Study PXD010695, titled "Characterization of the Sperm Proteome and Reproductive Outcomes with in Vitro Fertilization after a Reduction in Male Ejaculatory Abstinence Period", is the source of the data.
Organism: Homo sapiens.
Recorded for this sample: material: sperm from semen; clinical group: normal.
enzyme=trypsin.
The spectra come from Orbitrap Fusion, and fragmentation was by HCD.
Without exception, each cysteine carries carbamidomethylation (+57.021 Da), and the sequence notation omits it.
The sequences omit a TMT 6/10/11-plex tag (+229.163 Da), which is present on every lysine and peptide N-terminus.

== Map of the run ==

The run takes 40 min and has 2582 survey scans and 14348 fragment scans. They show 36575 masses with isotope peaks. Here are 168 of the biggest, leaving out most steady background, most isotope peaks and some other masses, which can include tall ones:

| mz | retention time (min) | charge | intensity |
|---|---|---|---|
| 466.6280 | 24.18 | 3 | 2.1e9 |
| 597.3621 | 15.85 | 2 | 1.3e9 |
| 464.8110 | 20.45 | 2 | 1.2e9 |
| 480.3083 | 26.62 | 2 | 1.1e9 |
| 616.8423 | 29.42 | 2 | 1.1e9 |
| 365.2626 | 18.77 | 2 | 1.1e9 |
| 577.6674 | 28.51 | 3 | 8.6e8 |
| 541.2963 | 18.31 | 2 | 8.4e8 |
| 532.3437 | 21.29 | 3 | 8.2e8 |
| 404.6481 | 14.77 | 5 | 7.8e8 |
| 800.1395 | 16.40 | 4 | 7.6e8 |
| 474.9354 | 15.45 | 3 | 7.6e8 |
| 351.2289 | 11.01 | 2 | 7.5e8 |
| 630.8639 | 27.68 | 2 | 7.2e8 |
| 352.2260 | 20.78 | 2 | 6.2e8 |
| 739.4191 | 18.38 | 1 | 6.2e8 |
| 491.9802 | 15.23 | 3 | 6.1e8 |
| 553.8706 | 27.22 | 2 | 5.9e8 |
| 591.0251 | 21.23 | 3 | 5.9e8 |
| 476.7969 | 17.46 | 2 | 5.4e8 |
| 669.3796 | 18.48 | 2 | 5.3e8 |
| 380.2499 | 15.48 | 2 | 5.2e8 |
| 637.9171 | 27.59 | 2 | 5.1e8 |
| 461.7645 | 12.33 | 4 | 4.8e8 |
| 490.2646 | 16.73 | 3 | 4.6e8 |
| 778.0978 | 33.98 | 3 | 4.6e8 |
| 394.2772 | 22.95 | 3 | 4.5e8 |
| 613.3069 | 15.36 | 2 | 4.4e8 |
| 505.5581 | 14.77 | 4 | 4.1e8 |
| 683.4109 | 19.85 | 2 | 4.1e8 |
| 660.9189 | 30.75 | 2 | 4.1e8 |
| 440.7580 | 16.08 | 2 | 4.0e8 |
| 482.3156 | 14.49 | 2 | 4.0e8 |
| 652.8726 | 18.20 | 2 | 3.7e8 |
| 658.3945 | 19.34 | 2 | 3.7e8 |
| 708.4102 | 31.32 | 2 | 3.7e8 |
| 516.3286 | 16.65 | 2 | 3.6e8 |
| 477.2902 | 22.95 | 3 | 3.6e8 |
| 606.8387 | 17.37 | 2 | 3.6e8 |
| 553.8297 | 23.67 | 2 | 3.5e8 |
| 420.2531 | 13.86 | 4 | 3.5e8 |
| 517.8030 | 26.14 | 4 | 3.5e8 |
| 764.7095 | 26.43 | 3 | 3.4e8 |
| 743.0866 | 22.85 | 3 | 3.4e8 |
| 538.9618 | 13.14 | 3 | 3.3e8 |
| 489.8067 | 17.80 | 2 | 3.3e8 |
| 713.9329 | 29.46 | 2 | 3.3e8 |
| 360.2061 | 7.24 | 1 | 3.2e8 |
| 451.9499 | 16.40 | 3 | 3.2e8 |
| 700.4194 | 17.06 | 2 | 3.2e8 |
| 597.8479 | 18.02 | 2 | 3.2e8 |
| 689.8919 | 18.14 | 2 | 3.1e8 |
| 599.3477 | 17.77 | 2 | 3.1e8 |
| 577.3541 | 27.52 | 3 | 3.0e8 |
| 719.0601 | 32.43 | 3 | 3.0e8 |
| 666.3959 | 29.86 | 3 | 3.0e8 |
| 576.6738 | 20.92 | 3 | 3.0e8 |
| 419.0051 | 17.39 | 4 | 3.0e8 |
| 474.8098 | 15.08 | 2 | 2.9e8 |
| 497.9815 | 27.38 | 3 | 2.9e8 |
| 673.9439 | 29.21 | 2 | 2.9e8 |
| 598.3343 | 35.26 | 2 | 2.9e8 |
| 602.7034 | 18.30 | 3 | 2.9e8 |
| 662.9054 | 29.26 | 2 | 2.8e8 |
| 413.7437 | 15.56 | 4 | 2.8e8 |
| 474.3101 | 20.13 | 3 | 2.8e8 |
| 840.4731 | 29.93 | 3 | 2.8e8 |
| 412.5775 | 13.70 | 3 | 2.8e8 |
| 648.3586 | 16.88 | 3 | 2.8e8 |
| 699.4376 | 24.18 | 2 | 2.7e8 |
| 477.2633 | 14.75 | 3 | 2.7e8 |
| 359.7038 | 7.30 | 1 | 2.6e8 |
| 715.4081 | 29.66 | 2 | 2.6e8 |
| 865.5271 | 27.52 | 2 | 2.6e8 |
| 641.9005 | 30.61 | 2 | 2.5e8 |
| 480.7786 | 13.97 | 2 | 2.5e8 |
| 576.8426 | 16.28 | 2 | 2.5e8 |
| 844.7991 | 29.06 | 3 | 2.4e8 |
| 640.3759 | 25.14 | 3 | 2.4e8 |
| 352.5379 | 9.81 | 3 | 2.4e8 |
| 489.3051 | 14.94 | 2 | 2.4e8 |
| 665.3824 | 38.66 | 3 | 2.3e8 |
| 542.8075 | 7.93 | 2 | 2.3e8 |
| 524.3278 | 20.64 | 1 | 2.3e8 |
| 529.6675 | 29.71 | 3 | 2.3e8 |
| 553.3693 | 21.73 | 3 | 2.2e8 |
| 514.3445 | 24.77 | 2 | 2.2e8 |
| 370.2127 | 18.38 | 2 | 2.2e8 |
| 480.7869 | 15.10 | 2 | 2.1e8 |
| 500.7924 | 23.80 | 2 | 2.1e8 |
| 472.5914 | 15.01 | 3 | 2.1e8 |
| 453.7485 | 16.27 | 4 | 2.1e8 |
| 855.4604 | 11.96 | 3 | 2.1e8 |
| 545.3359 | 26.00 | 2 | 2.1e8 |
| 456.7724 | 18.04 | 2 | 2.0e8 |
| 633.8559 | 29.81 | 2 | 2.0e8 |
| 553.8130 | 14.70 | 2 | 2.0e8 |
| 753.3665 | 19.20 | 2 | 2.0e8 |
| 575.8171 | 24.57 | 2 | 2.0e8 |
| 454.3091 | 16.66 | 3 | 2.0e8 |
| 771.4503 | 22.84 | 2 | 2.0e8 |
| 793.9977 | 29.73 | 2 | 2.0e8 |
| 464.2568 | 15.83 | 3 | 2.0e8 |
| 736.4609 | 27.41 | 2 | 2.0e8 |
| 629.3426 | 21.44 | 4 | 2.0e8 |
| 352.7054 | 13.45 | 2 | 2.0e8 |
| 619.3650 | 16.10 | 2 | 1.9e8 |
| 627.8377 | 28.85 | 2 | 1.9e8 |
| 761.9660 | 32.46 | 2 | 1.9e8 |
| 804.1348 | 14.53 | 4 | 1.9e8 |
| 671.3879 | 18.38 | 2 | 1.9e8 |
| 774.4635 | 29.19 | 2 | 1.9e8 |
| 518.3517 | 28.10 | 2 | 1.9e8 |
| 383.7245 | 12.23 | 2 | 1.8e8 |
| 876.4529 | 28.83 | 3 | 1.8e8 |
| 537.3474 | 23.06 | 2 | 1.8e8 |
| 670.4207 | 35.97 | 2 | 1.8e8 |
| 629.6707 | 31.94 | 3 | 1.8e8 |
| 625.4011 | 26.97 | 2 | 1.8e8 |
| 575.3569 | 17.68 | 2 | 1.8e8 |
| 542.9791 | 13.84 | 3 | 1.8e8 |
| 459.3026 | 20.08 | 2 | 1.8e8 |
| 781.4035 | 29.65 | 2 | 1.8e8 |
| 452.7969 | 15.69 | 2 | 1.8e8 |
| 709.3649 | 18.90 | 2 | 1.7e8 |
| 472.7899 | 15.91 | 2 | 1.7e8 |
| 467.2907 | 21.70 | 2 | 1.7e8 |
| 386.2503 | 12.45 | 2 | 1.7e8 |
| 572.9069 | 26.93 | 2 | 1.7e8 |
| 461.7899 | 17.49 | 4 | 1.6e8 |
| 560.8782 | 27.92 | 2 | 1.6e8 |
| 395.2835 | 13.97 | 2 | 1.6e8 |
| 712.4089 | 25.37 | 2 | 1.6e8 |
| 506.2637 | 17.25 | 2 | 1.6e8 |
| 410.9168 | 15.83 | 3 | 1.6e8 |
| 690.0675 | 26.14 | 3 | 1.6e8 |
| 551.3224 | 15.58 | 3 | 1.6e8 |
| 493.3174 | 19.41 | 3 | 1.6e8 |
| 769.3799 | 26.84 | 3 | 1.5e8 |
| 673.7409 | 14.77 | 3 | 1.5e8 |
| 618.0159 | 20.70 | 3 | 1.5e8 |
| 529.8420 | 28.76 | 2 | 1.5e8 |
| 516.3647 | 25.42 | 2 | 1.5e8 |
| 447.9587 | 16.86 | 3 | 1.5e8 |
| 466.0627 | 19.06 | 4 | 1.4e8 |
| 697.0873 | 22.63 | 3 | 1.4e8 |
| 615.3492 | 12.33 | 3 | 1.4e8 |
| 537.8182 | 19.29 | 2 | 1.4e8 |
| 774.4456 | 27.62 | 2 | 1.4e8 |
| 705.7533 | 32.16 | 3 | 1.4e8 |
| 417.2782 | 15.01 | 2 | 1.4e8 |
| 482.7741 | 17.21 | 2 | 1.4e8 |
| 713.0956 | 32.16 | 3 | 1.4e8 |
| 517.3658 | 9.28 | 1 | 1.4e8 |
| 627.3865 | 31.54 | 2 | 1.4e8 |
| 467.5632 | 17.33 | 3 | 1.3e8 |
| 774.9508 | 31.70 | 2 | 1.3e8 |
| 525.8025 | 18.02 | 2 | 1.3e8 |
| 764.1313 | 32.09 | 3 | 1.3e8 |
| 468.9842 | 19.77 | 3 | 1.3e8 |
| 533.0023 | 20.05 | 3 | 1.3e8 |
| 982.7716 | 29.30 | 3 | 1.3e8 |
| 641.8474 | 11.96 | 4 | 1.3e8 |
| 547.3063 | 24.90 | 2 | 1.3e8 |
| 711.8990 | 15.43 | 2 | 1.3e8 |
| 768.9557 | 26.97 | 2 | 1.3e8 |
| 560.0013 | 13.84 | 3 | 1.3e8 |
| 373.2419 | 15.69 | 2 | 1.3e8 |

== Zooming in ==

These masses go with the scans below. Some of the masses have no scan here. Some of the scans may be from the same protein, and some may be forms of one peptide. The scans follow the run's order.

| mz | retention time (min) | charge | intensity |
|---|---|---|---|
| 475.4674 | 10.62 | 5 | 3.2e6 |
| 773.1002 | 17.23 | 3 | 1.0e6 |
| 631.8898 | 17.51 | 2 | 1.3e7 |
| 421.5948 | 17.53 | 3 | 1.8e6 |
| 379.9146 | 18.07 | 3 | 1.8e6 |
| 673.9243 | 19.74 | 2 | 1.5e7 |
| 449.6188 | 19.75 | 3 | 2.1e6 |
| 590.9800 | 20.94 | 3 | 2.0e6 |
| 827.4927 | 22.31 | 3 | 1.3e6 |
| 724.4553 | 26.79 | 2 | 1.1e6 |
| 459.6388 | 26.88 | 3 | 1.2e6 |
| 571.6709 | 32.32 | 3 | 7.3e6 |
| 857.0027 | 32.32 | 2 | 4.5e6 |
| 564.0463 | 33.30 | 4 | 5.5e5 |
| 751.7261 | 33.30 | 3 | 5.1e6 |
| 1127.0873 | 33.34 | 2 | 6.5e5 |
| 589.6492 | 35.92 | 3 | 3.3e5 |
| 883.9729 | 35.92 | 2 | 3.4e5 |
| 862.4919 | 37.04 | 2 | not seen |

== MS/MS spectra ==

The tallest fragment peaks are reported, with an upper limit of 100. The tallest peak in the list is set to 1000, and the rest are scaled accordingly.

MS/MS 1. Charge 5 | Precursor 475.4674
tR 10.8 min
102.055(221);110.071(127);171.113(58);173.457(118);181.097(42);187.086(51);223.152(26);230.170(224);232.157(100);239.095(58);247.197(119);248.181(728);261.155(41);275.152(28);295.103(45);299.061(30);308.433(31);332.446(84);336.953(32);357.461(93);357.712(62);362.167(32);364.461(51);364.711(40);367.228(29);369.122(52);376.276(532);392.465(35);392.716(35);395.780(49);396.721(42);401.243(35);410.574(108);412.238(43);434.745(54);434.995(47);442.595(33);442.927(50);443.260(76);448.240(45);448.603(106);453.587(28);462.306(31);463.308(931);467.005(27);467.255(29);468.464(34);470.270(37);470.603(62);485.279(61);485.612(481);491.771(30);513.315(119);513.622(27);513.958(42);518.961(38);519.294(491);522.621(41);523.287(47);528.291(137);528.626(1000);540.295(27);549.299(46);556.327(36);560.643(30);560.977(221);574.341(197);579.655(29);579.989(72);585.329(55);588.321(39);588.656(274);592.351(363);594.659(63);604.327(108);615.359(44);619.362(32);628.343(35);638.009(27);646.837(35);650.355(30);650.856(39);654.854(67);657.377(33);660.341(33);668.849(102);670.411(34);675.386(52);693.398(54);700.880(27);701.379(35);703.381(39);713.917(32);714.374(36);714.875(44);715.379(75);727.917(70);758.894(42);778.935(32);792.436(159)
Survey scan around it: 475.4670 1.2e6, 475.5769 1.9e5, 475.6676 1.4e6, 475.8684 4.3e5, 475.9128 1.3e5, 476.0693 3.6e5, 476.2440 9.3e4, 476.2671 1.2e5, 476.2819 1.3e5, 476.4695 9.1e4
What it could be: no peptide assigned

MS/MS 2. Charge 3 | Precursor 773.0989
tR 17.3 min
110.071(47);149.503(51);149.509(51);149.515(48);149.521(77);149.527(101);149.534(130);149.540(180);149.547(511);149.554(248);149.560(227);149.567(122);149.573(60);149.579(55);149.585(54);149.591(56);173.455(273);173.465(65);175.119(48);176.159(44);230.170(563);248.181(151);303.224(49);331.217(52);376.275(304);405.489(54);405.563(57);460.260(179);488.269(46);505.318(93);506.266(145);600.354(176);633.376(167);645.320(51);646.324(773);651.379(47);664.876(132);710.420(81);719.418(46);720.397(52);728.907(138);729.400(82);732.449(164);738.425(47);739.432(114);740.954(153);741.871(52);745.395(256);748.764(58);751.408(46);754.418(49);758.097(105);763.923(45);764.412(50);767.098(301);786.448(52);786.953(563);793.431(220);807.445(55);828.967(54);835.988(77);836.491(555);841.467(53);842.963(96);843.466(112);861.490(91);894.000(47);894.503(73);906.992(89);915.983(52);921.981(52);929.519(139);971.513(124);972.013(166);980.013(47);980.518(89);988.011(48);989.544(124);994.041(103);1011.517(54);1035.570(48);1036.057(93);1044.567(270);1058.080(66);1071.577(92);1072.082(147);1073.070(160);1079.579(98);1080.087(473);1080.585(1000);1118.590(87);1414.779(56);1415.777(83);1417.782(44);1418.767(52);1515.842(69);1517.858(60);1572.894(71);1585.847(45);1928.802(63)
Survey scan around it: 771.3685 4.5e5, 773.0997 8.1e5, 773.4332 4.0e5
What it could be:
1. TEADVPKEQEVQEK 99%
From: Testis-expressed basic protein 1 (TSBP1, Q5SRN2)
Interpreted peaks: 646.324: b(4) | 230.170: tag ion | 786.953: y(9)^2+ | 836.491: y(10)^2+ | 376.275: y(1) | 767.098: prec-18^3+ | 745.395: b(5) | 793.431: b(10)^2+ | 460.260: b(2) | 600.354: b(7)^2+ | 633.376: y(3) | 972.013: b(13)^2+ 13C | 732.449: y(4) | 929.519: y(12)^2+ | 728.907: b(9)^2+ | 664.876: b(8)^2+ | 971.513: b(13)^2+ | 989.544: y(6) | 843.466: b(11)^2+ 13C | 994.041: y(13)^2+ | 842.963: b(11)^2+ | 505.318: y(2) | 861.490: y(5) | 906.992: b(12)^2+ | 1118.590: y(7) | 894.503: y(11)^2+ 13C | 1572.894: y(9) | 841.467: PKEQE internal | 720.397: b(9)-17^2+ | 331.217: b(1) | 303.224: a(1) | 738.425: y(8)^2+ | 894.000: y(11)^2+ | 1585.847: b(10)

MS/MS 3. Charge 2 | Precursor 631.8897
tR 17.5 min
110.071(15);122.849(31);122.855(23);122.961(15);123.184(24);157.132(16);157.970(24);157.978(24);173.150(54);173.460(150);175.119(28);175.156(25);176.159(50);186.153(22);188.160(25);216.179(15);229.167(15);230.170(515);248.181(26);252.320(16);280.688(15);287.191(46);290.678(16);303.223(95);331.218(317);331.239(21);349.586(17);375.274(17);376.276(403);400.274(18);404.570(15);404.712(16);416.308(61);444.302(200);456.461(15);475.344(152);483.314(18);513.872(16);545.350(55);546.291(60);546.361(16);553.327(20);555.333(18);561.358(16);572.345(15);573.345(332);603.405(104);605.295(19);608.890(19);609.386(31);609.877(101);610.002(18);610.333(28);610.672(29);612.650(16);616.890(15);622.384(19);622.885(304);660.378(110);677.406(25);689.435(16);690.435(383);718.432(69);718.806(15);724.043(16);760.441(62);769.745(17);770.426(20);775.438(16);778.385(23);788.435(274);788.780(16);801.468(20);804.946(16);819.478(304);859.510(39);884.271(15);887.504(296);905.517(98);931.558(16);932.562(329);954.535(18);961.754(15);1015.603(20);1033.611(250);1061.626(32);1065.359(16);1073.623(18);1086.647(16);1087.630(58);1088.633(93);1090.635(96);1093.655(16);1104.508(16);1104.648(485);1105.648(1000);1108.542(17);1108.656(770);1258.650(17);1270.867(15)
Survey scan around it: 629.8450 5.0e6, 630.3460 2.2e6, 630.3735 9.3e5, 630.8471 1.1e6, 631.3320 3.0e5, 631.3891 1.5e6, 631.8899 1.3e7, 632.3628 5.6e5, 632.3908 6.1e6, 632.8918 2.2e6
What it could be:
1. TLESQVK 99%
From: Testis-expressed basic protein 1 (TSBP1, Q5SRN2) (or a close relative)
Interpreted peaks: 230.170: tag ion | 376.276: y(1) | 690.435: y(4) | 573.345: b(3) | 932.562: y(6) | 331.218: b(1) | 622.885: prec-18^2+ | 819.478: y(5) | 887.504: b(6) | 788.435: b(5) | 444.302: b(2) | 475.344: y(2) | 660.378: b(4) | 603.405: y(3) | 303.223: a(1) | 760.441: a(5) | 416.308: a(2) | 545.350: a(3) | 859.510: a(6) | 801.468: y(5)-18 | 770.426: b(5)-18 | 555.333: b(3)-18

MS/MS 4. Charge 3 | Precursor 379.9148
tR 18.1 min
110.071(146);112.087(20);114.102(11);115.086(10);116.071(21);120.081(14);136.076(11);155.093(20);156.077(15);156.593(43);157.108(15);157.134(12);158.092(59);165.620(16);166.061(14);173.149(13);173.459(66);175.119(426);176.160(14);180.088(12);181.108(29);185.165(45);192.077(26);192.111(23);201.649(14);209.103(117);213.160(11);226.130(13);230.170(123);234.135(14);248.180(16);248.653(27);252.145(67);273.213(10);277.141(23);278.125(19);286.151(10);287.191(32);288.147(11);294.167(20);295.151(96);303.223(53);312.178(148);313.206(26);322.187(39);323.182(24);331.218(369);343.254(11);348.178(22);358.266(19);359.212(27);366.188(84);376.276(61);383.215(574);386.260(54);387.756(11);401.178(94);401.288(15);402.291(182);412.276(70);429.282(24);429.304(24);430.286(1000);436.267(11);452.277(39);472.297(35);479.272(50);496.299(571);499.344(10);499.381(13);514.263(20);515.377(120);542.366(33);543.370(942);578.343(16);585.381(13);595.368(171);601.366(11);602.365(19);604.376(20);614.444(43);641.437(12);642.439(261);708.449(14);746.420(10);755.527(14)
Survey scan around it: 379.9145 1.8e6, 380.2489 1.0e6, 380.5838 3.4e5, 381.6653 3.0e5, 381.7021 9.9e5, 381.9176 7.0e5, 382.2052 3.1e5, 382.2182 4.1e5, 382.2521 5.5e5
What it could be:
1. TVLVIAHR 99%
From: Antigen peptide transporter 2 (TAP2, Q03519) (or a close relative)
Interpreted peaks: 430.286: b(2) | 543.370: b(3) | 383.215: y(3) | 496.299: y(4) | 175.119: y(1) | 331.218: b(1) | 642.439: b(4) | 402.291: a(2) | 595.368: y(5) | 312.178: y(2) | 110.071: immonium H | 230.170: tag ion | 515.377: a(3) | 209.103: AH internal | 295.151: y(2)-17 | 366.188: y(3)-17 | 412.276: b(2)-18 | 158.092: y(1)-17 | 303.223: a(1) | 479.272: y(4)-17 | 185.165: VL-28 internal | 614.444: a(4) | 156.593: y(2)^2+ | 322.187: IAH internal | 181.108: AH-28 internal | 248.653: y(4)^2+ | 192.111: y(3)^2+ | 294.167: y(2)-18 | 112.087: immonium R-17 | 578.343: y(5)-17 | 157.108: y(1)-18 | 708.449: y(6) | 755.527: b(5) | 213.160: VL internal

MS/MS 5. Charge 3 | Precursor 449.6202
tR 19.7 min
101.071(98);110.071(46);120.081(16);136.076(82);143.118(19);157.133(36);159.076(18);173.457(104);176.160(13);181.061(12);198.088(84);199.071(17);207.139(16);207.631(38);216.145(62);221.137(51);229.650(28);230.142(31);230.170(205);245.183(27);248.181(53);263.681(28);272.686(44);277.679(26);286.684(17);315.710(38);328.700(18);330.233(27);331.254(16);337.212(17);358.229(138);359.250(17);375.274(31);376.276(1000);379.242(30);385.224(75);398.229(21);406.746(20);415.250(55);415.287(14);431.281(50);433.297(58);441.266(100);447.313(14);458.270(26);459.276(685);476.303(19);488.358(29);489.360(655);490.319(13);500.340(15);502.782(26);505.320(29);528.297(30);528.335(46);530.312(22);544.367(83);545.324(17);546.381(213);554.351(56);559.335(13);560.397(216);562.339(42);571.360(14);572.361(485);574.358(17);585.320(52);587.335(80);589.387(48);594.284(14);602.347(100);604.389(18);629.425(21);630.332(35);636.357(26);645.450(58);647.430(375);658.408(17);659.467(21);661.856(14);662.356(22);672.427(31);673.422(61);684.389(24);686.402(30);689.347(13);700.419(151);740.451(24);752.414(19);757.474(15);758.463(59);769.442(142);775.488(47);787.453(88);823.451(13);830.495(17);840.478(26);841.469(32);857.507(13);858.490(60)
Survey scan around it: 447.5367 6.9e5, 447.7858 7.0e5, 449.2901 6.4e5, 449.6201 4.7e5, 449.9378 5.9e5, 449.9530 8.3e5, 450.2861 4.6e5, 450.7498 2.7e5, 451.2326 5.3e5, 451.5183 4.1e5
What it could be:
1. QTLQSAIK 99%
From: Isoform 2 of Protein phosphatase 3 catalytic subunit alpha (PPP3CA, Q08209-2)
Interpreted peaks: 376.276: y(1) | 459.276: b(2) | 489.360: y(2) | 572.361: b(3) | 647.430: y(4) | 560.397: y(3) | 230.170: tag ion | 700.419: b(4) | 769.442: b(5)-18 | 358.229: b(1) | 441.266: b(2)-18 | 101.071: immonium Q | 787.453: b(5) | 544.367: a(3) | 858.490: b(6) | 758.463: y(5)-17 | 554.351: b(3)-18 | 431.281: a(2) | 775.488: y(5) | 841.469: b(6)-17 | 672.427: a(4) | 379.242: y(5)-18^2+ | 245.183: y(2)^2+ | 330.233: a(1) | 840.478: b(6)-18 | 629.425: y(4)-18 | 159.076: SA internal | 359.250: y(1)-17 | 830.495: a(6) | 757.474: y(5)-18

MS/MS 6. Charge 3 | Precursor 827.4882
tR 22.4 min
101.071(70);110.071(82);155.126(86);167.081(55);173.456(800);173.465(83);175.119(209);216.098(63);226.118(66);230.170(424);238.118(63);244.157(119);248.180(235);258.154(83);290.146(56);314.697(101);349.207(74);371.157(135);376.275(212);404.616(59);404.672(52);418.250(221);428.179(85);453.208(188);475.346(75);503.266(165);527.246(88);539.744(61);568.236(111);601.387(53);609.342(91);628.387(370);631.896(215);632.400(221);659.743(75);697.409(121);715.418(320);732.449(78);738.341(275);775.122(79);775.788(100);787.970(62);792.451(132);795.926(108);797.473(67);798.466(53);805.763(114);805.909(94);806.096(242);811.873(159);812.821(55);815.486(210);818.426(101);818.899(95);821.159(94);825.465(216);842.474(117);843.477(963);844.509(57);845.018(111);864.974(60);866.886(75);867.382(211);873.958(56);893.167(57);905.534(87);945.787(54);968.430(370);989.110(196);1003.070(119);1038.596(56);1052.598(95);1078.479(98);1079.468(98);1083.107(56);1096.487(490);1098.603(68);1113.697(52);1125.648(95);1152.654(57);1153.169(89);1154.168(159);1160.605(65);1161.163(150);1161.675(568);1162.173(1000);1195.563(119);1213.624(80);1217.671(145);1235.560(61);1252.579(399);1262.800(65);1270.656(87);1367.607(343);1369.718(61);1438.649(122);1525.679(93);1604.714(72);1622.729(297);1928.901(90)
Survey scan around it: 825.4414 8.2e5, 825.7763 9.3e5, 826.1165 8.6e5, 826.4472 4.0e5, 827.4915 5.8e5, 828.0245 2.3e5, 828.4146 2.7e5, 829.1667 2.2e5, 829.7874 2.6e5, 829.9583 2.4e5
What it could be:
1. GTDLEKDKIGMEVK selected as M+1 40%
From: Testis-expressed basic protein 1 (TSBP1, Q5SRN2), if the peptide is right
Interpreted peaks: 230.170: tag ion | 632.400: y(7)^2+ 13C | 631.896: y(7)^2+ | 376.275: y(1) | 989.110: y(11)^2+ | 503.266: b(3) | 1217.671: b(7) | 792.451: y(5) | 1003.070: b(12)^2+ | 845.018: b(9)^2+ 13C | 1052.598: b(13)^2+ | 821.159: prec-18^3+ | 609.342: b(7)^2+ | 905.534: y(6) | 475.346: y(2) | 659.743: y(11)^3+ | 1262.800: y(7) | 787.970: b(8)^2+ | 844.509: b(9)^2+

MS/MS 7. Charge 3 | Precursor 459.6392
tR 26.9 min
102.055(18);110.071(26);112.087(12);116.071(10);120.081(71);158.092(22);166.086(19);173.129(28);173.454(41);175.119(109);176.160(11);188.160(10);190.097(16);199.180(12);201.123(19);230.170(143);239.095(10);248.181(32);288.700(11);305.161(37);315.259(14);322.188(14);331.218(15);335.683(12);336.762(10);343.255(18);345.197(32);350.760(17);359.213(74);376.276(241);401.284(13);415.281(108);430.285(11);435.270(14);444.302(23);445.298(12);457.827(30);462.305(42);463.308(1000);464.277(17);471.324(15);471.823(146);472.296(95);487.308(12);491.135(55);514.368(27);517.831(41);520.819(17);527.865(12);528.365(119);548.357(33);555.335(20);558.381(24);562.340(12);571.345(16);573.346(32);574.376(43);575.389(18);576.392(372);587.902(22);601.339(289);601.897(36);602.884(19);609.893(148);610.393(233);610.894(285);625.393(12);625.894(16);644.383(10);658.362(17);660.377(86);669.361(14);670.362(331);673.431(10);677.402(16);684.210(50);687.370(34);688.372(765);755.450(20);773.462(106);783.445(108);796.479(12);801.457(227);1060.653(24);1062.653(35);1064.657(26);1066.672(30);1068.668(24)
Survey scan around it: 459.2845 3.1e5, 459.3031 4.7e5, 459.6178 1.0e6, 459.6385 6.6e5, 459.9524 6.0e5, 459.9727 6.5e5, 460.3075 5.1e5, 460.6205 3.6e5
What it could be:
1. LKEIIFR 90%
2. LKELLFR 10%
From: Caspase-8 (CASP8, Q14790) (or a close relative)
Interpreted peaks for the leading candidate: 463.308: b(4)-17^2+ | 471.823: b(4)^2+ | 230.170: tag ion | 528.365: b(5)^2+ | 175.119: y(1) | 415.281: b(3)^2+ | 660.377: y(5)-17 | 120.081: immonium F | 517.831: y(6)^2+ | 305.161: y(2)-17 | 601.897: b(6)^2+ | 548.357: y(4) | 158.092: y(1)-17 | 102.055: immonium E | 343.255: b(1) | 350.760: b(2)^2+ | 677.402: y(5) | 435.270: y(3) | 322.188: y(2) | 315.259: a(1) | 112.087: immonium R-17

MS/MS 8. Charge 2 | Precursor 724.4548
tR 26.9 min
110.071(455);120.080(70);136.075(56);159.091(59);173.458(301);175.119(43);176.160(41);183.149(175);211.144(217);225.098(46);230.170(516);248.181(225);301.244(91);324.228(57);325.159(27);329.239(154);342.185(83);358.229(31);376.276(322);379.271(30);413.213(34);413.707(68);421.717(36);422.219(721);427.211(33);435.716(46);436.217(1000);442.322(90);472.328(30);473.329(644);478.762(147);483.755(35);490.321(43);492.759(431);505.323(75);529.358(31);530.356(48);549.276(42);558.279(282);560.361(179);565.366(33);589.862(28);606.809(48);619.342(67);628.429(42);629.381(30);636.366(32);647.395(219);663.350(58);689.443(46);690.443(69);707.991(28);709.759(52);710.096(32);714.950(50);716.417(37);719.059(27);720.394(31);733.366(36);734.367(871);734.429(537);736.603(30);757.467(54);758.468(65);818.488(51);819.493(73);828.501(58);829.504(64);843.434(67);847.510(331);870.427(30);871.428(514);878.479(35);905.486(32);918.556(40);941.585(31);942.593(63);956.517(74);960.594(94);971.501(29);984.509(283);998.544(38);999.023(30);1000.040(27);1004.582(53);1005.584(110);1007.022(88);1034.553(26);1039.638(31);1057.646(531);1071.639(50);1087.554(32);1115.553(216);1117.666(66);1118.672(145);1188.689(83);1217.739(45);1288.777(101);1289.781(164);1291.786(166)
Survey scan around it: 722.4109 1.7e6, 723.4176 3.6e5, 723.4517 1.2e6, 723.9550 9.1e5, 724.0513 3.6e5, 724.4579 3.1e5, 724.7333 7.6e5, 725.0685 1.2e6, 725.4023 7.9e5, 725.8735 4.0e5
What it could be:
1. VLSVEAIEK selected as M+2 85%
From: Protein SPATA31F1 (SPATA31F1, Q6ZU69) (or a close relative)
Interpreted peaks: 230.170: tag ion | 376.276: y(1) | 329.239: b(1) | 1118.672: y(8) 13C | 1005.584: y(7) 13C | 301.244: a(1) | 442.322: b(2) | 505.323: y(2) | 819.493: y(5) 13C | 690.443: y(4) 13C | 1117.666: y(8) | 758.468: b(5) 13C | 829.504: b(6) 13C | 942.593: b(7) 13C | 828.501: b(6) | 757.467: b(5) | 1004.582: y(7) | 818.488: y(5) | 714.950: prec-17^2+ | 530.356: b(3) 13C | 689.443: y(4) | 628.429: b(4) | 529.358: b(3) | 941.585: b(7)

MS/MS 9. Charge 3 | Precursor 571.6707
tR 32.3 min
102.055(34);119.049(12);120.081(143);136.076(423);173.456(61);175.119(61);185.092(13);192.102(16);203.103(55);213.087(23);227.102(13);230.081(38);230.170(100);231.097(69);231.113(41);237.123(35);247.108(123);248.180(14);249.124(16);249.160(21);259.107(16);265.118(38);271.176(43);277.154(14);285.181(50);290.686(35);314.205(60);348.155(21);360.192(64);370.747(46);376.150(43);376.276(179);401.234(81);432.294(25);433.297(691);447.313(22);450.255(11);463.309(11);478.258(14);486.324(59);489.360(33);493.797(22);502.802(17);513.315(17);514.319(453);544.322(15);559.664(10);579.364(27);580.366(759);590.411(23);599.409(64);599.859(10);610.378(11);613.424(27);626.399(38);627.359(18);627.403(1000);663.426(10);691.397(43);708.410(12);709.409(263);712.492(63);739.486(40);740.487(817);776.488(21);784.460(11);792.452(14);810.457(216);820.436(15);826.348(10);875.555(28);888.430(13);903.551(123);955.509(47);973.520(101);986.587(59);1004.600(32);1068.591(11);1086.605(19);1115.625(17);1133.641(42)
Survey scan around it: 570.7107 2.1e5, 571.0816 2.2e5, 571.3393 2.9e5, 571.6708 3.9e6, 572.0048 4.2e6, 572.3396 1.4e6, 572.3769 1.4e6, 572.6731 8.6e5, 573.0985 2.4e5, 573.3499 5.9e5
What it could be:
1. GNLLIYTEFGK 99%
From: Homogentisate 1,2-dioxygenase (HGD, Q93099)
Interpreted peaks: 627.403: b(4) | 740.487: b(5) | 580.366: y(3) | 433.297: y(2) | 514.319: b(3) | 136.076: immonium Y | 709.409: y(4) | 810.457: y(5) | 376.276: y(1) | 120.081: immonium F | 903.551: b(6) | 247.108: YT-18 internal | 973.520: y(6) | 230.170: tag ion | 401.234: b(2) | 231.097: TE internal | 599.409: a(4) | 712.492: a(5) | 986.587: b(7)-18 | 486.324: a(3) | 203.103: TE-28 internal | 955.509: y(6)-18 | 691.397: y(4)-18 | 1133.641: b(8) | 265.118: YT internal | 290.686: y(3)^2+ | 237.123: YT-28 internal | 102.055: immonium E | 1004.600: b(7) | 875.555: a(6) | 213.087: TE-18 internal | 249.160: IY-28 internal | 1086.605: y(7) | 1115.625: b(8)-18 | 792.452: y(5)-18 | 277.154: IY internal | 478.258: y(6)-18^2+ | 610.378: b(4)-17 | 1068.591: y(7)-18

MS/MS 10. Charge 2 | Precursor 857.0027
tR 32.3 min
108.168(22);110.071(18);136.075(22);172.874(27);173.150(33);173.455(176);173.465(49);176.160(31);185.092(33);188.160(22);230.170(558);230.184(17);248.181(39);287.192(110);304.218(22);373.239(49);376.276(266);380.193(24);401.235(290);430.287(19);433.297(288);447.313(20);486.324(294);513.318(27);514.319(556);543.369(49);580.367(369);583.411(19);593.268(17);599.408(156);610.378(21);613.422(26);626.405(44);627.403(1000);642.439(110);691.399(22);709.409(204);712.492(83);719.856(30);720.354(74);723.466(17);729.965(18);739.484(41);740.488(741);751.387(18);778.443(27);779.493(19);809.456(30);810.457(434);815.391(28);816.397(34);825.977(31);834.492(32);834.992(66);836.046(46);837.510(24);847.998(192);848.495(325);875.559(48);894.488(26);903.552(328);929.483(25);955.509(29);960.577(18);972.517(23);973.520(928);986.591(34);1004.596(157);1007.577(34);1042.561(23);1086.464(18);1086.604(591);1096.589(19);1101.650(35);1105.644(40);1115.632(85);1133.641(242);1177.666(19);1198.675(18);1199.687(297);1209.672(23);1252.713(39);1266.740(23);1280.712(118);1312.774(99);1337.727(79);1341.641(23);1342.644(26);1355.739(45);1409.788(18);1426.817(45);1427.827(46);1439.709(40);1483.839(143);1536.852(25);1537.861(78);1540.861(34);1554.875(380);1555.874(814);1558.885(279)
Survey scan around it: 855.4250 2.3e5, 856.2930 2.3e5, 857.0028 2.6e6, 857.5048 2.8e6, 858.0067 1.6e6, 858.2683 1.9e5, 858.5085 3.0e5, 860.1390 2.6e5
The same neutral mass as scan 9, at another charge and at about the same time. The peaks in common include scan 9's b(8), y(1), y(2), y(3), y(4), y(5), y(6) and y(7).
What it could be:
1. GNLLIYTEFGK 99%
From: Homogentisate 1,2-dioxygenase (HGD, Q93099)
Interpreted peaks: 627.403: b(4) | 973.520: y(6) | 740.488: b(5) | 1086.604: y(7) | 230.170: tag ion | 514.319: b(3) | 810.457: y(5) | 580.367: y(3) | 903.552: b(6) | 848.495: prec-17^2+ | 1199.687: y(8) | 486.324: a(3) | 401.235: b(2) | 433.297: y(2) | 376.276: y(1) | 1133.641: b(8) | 709.409: y(4) | 847.998: prec-18^2+ | 1004.596: b(7) | 599.408: a(4) | 1280.712: b(9) | 287.192: b(1) | 1312.774: y(9) | 1115.632: b(8)-18 | 712.492: a(5) | 1337.727: b(10) | 373.239: a(2) | 875.559: a(6) | 1427.827: y(10) 13C | 1426.817: y(10) | 1105.644: a(8) | 1252.713: a(9) | 986.591: b(7)-18 | 955.509: y(6)-18 | 691.399: y(4)-18 | 136.075: immonium Y | 610.378: b(4)-17 | 1409.788: y(10)-17 | 723.466: b(5)-17

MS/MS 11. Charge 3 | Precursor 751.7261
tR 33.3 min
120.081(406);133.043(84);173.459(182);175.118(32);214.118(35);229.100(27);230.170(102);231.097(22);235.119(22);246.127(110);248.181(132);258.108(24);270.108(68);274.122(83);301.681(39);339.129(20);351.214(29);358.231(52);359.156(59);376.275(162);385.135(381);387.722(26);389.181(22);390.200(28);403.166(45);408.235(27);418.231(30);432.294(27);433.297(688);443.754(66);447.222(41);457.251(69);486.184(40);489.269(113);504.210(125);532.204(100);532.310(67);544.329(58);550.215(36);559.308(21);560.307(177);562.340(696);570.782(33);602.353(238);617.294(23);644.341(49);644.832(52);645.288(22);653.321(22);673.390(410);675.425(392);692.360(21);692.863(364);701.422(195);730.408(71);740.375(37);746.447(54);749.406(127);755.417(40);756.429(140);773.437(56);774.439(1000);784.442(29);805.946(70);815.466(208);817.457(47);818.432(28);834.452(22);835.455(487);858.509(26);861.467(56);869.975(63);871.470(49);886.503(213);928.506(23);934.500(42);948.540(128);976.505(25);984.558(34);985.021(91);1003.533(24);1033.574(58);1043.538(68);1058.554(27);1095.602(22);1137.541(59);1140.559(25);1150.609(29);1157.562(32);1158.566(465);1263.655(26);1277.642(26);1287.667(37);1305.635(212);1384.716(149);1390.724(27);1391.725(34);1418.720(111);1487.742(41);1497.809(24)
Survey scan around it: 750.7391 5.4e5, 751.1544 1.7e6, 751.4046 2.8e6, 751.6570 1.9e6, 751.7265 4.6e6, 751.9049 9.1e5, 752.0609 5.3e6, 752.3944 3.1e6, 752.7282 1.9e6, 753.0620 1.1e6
What it could be:
1. CGILTPGDDFLCLEGK 99%
From: Plasma membrane calcium-transporting ATPase 4 (ATP2B4, P23634)
Interpreted peaks: 774.439: b(5) | 562.340: y(3) | 433.297: y(2) | 835.455: y(5) | 1158.566: b(9) | 673.390: b(4) | 120.081: immonium F | 675.425: y(4) | 385.135: PGDD internal | 1305.635: b(10) | 560.307: b(3) | 376.275: y(1) | 756.429: b(5)-18 | 948.540: y(6) | 1418.720: b(11) | 246.127: LC-28 internal | 230.170: tag ion | 532.204: PGDDF internal | 133.043: immonium C(cam) | 274.122: LC internal | 270.108: PGD internal | 1043.538: b(8) | 532.310: a(3) | 544.329: y(3)-18 | 746.447: a(5) | 403.166: CLE internal | 447.222: b(2) | 740.375: y(11)^2+ | 1391.725: a(11) 13C | 418.231: y(5)^2+ | 390.200: b(1) | 818.432: y(5)-17 | 1390.724: a(11) | 1277.642: a(10) | 1140.559: b(9)-18 | 928.506: b(7) | 1095.602: y(7) | 645.288: PGDDFL internal

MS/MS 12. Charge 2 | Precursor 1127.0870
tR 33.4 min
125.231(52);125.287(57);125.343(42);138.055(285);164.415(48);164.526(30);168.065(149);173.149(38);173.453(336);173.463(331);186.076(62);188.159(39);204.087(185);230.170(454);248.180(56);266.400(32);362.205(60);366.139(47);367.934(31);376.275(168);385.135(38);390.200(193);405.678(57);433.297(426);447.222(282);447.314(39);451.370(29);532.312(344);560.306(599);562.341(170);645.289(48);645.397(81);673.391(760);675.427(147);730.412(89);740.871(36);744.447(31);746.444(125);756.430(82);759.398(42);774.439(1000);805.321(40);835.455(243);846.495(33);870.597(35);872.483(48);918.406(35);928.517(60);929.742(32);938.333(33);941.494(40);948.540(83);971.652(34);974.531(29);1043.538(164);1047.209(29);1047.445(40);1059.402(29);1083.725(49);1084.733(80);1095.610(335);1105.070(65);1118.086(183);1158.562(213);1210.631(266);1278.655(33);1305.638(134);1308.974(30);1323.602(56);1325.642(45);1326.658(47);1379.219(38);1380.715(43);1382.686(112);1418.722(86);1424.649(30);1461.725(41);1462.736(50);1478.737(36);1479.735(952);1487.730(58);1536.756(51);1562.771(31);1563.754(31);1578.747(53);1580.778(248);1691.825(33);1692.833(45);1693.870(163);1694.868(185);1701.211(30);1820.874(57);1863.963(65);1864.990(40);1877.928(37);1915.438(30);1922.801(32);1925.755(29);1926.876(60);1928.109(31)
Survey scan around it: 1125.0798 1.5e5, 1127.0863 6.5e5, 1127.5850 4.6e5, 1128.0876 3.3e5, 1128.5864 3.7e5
The same neutral mass as scan 11, in a different charge state and at about the same time. Recurring here: that scan's b(11), y(1), y(2), y(3), y(4), y(5), y(6) and y(7).
What it could be:
1. CGILTPGDDFLCLEGK 99%
From: Plasma membrane calcium-transporting ATPase 4 (ATP2B4, P23634)
Interpreted peaks: 774.439: b(5) | 1479.735: y(11) | 673.391: b(4) | 560.306: b(3) | 230.170: tag ion | 433.297: y(2) | 532.312: a(3) | 1095.610: y(7) | 447.222: b(2) | 1210.631: y(8) | 1580.778: y(12) | 835.455: y(5) | 1158.562: b(9) | 390.200: b(1) | 1694.868: y(13) 13C | 1118.086: prec-18^2+ | 562.341: y(3) | 376.275: y(1) | 1043.538: b(8) | 1693.870: y(13) | 675.427: y(4) | 1305.638: b(10) | 746.444: a(5) | 1382.686: y(10) | 1418.722: b(11) | 948.540: y(6) | 756.430: b(5)-18 | 645.397: a(4) | 1863.963: y(15) | 362.205: a(1) | 928.517: b(7) | 1820.874: b(14) | 1578.747: b(12) | 1462.736: y(11)-18 13C | 645.289: PGDDFL internal | 1692.833: b(13) 13C | 1461.725: y(11)-18 | 385.135: PGDD internal | 1691.825: b(13) | 1562.771: y(12)-18 | 1563.754: y(12)-17

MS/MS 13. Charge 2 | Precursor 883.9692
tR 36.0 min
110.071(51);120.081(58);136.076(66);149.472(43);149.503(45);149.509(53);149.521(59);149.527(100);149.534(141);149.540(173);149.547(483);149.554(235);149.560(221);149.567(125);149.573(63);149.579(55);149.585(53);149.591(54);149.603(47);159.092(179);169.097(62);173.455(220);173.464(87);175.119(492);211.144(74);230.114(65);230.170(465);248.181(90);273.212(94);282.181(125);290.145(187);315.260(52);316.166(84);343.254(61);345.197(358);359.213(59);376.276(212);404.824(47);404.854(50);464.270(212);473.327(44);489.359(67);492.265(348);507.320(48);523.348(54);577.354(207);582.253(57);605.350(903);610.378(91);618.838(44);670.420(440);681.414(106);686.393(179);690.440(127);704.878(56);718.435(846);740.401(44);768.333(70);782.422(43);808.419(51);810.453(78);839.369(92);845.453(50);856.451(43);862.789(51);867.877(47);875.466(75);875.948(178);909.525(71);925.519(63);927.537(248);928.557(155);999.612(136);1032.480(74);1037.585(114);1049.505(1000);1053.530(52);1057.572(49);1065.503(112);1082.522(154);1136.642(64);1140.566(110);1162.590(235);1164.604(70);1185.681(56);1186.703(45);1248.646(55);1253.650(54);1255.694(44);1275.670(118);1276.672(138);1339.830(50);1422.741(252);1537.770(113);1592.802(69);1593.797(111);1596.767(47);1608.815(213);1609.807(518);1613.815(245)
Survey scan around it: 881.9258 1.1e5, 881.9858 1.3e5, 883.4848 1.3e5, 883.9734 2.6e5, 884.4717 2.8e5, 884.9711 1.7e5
What it could be:
1. DFLIPIAWYEDR 99%
From: Homogentisate 1,2-dioxygenase (HGD, Q93099)
Interpreted peaks: 1049.505: y(8) | 605.350: b(3) | 718.435: b(4) | 175.119: y(1) | 230.170: tag ion | 345.197: b(1) | 492.265: b(2) | 1422.741: y(11) | 1162.590: y(9) | 464.270: a(2) | 577.354: a(3) | 290.145: y(2) | 159.092: immonium W | 1276.672: y(10) 13C | 999.612: b(7) | 690.440: a(4) | 282.181: PIA internal | 1275.670: y(10) | 839.369: y(6) | 1032.480: y(8)-17 | 211.144: IP internal | 768.333: y(5) | 136.076: immonium Y | 120.081: immonium F | 582.253: y(4) | 1185.681: b(8)

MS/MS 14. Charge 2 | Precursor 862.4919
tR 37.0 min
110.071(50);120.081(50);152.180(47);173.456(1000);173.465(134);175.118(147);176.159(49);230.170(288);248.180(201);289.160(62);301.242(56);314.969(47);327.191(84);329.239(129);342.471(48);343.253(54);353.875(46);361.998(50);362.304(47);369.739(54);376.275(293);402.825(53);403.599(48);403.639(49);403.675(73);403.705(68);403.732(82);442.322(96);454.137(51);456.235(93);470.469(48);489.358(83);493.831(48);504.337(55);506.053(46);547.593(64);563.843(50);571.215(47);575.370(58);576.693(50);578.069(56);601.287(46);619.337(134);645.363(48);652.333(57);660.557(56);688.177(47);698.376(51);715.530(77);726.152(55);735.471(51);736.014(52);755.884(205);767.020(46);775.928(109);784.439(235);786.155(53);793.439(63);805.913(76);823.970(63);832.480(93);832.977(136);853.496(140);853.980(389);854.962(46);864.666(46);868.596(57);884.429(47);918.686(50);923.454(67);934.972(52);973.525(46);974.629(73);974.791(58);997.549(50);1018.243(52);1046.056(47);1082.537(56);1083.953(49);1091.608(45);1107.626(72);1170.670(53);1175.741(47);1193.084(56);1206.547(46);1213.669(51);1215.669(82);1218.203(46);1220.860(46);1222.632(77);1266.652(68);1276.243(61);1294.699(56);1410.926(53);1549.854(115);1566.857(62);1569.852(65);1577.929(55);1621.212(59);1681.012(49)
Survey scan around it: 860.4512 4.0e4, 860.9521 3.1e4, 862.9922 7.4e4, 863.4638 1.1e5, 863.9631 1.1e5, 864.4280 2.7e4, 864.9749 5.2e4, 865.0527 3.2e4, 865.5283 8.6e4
What it could be: none found

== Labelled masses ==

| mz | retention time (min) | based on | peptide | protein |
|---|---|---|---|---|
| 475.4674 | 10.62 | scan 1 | unknown | - |
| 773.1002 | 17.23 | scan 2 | TEADVPKEQEVQEK | TSBP1 |
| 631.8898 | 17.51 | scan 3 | TLESQVK | TSBP1 (or a close relative) |
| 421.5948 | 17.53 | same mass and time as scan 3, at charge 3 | TLESQVK | TSBP1 (or a close relative) |
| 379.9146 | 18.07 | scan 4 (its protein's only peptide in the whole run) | TVLVIAHR | TAP2 (or a close relative) (rests on one peptide) |
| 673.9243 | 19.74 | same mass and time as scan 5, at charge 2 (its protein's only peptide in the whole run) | QTLQSAIK | PPP3CA (rests on one peptide) |
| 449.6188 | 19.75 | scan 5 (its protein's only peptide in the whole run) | QTLQSAIK | PPP3CA (rests on one peptide) |
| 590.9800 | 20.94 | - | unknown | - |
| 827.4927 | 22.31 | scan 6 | GTDLEKDKIGMEVK selected as M+1 (only a guess) | TSBP1, if the peptide is right |
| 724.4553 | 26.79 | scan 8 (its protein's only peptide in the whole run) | VLSVEAIEK selected as M+2 | SPATA31F1 (or a close relative) (rests on one peptide) |
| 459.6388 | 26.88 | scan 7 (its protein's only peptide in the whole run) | LKEIIFR | CASP8 (or a close relative) (rests on one peptide) |
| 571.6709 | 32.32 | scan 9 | GNLLIYTEFGK | HGD |
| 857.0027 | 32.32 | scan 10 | GNLLIYTEFGK | HGD |
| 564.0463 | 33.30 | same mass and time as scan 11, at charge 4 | CGILTPGDDFLCLEGK | ATP2B4 |
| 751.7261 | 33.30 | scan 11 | CGILTPGDDFLCLEGK | ATP2B4 |
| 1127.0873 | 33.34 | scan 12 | CGILTPGDDFLCLEGK | ATP2B4 |
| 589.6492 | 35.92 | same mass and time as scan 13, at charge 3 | DFLIPIAWYEDR | HGD |
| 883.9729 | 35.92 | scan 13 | DFLIPIAWYEDR | HGD |
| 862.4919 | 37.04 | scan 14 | unknown | - |

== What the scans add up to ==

- Scans 2 and 3: 2 peptides of Testis-expressed basic protein 1 (TSBP1, Q5SRN2). These scans cover residues 431-444 and 468-474 of its 563 residues. 1 of the peptides could also come from a close relative. Scan 6 may belong here too.
- Scans 9, 10 and 13: 2 peptides of Homogentisate 1,2-dioxygenase (HGD, Q93099). These scans cover residues 161-171 and 226-237 of its 445 residues.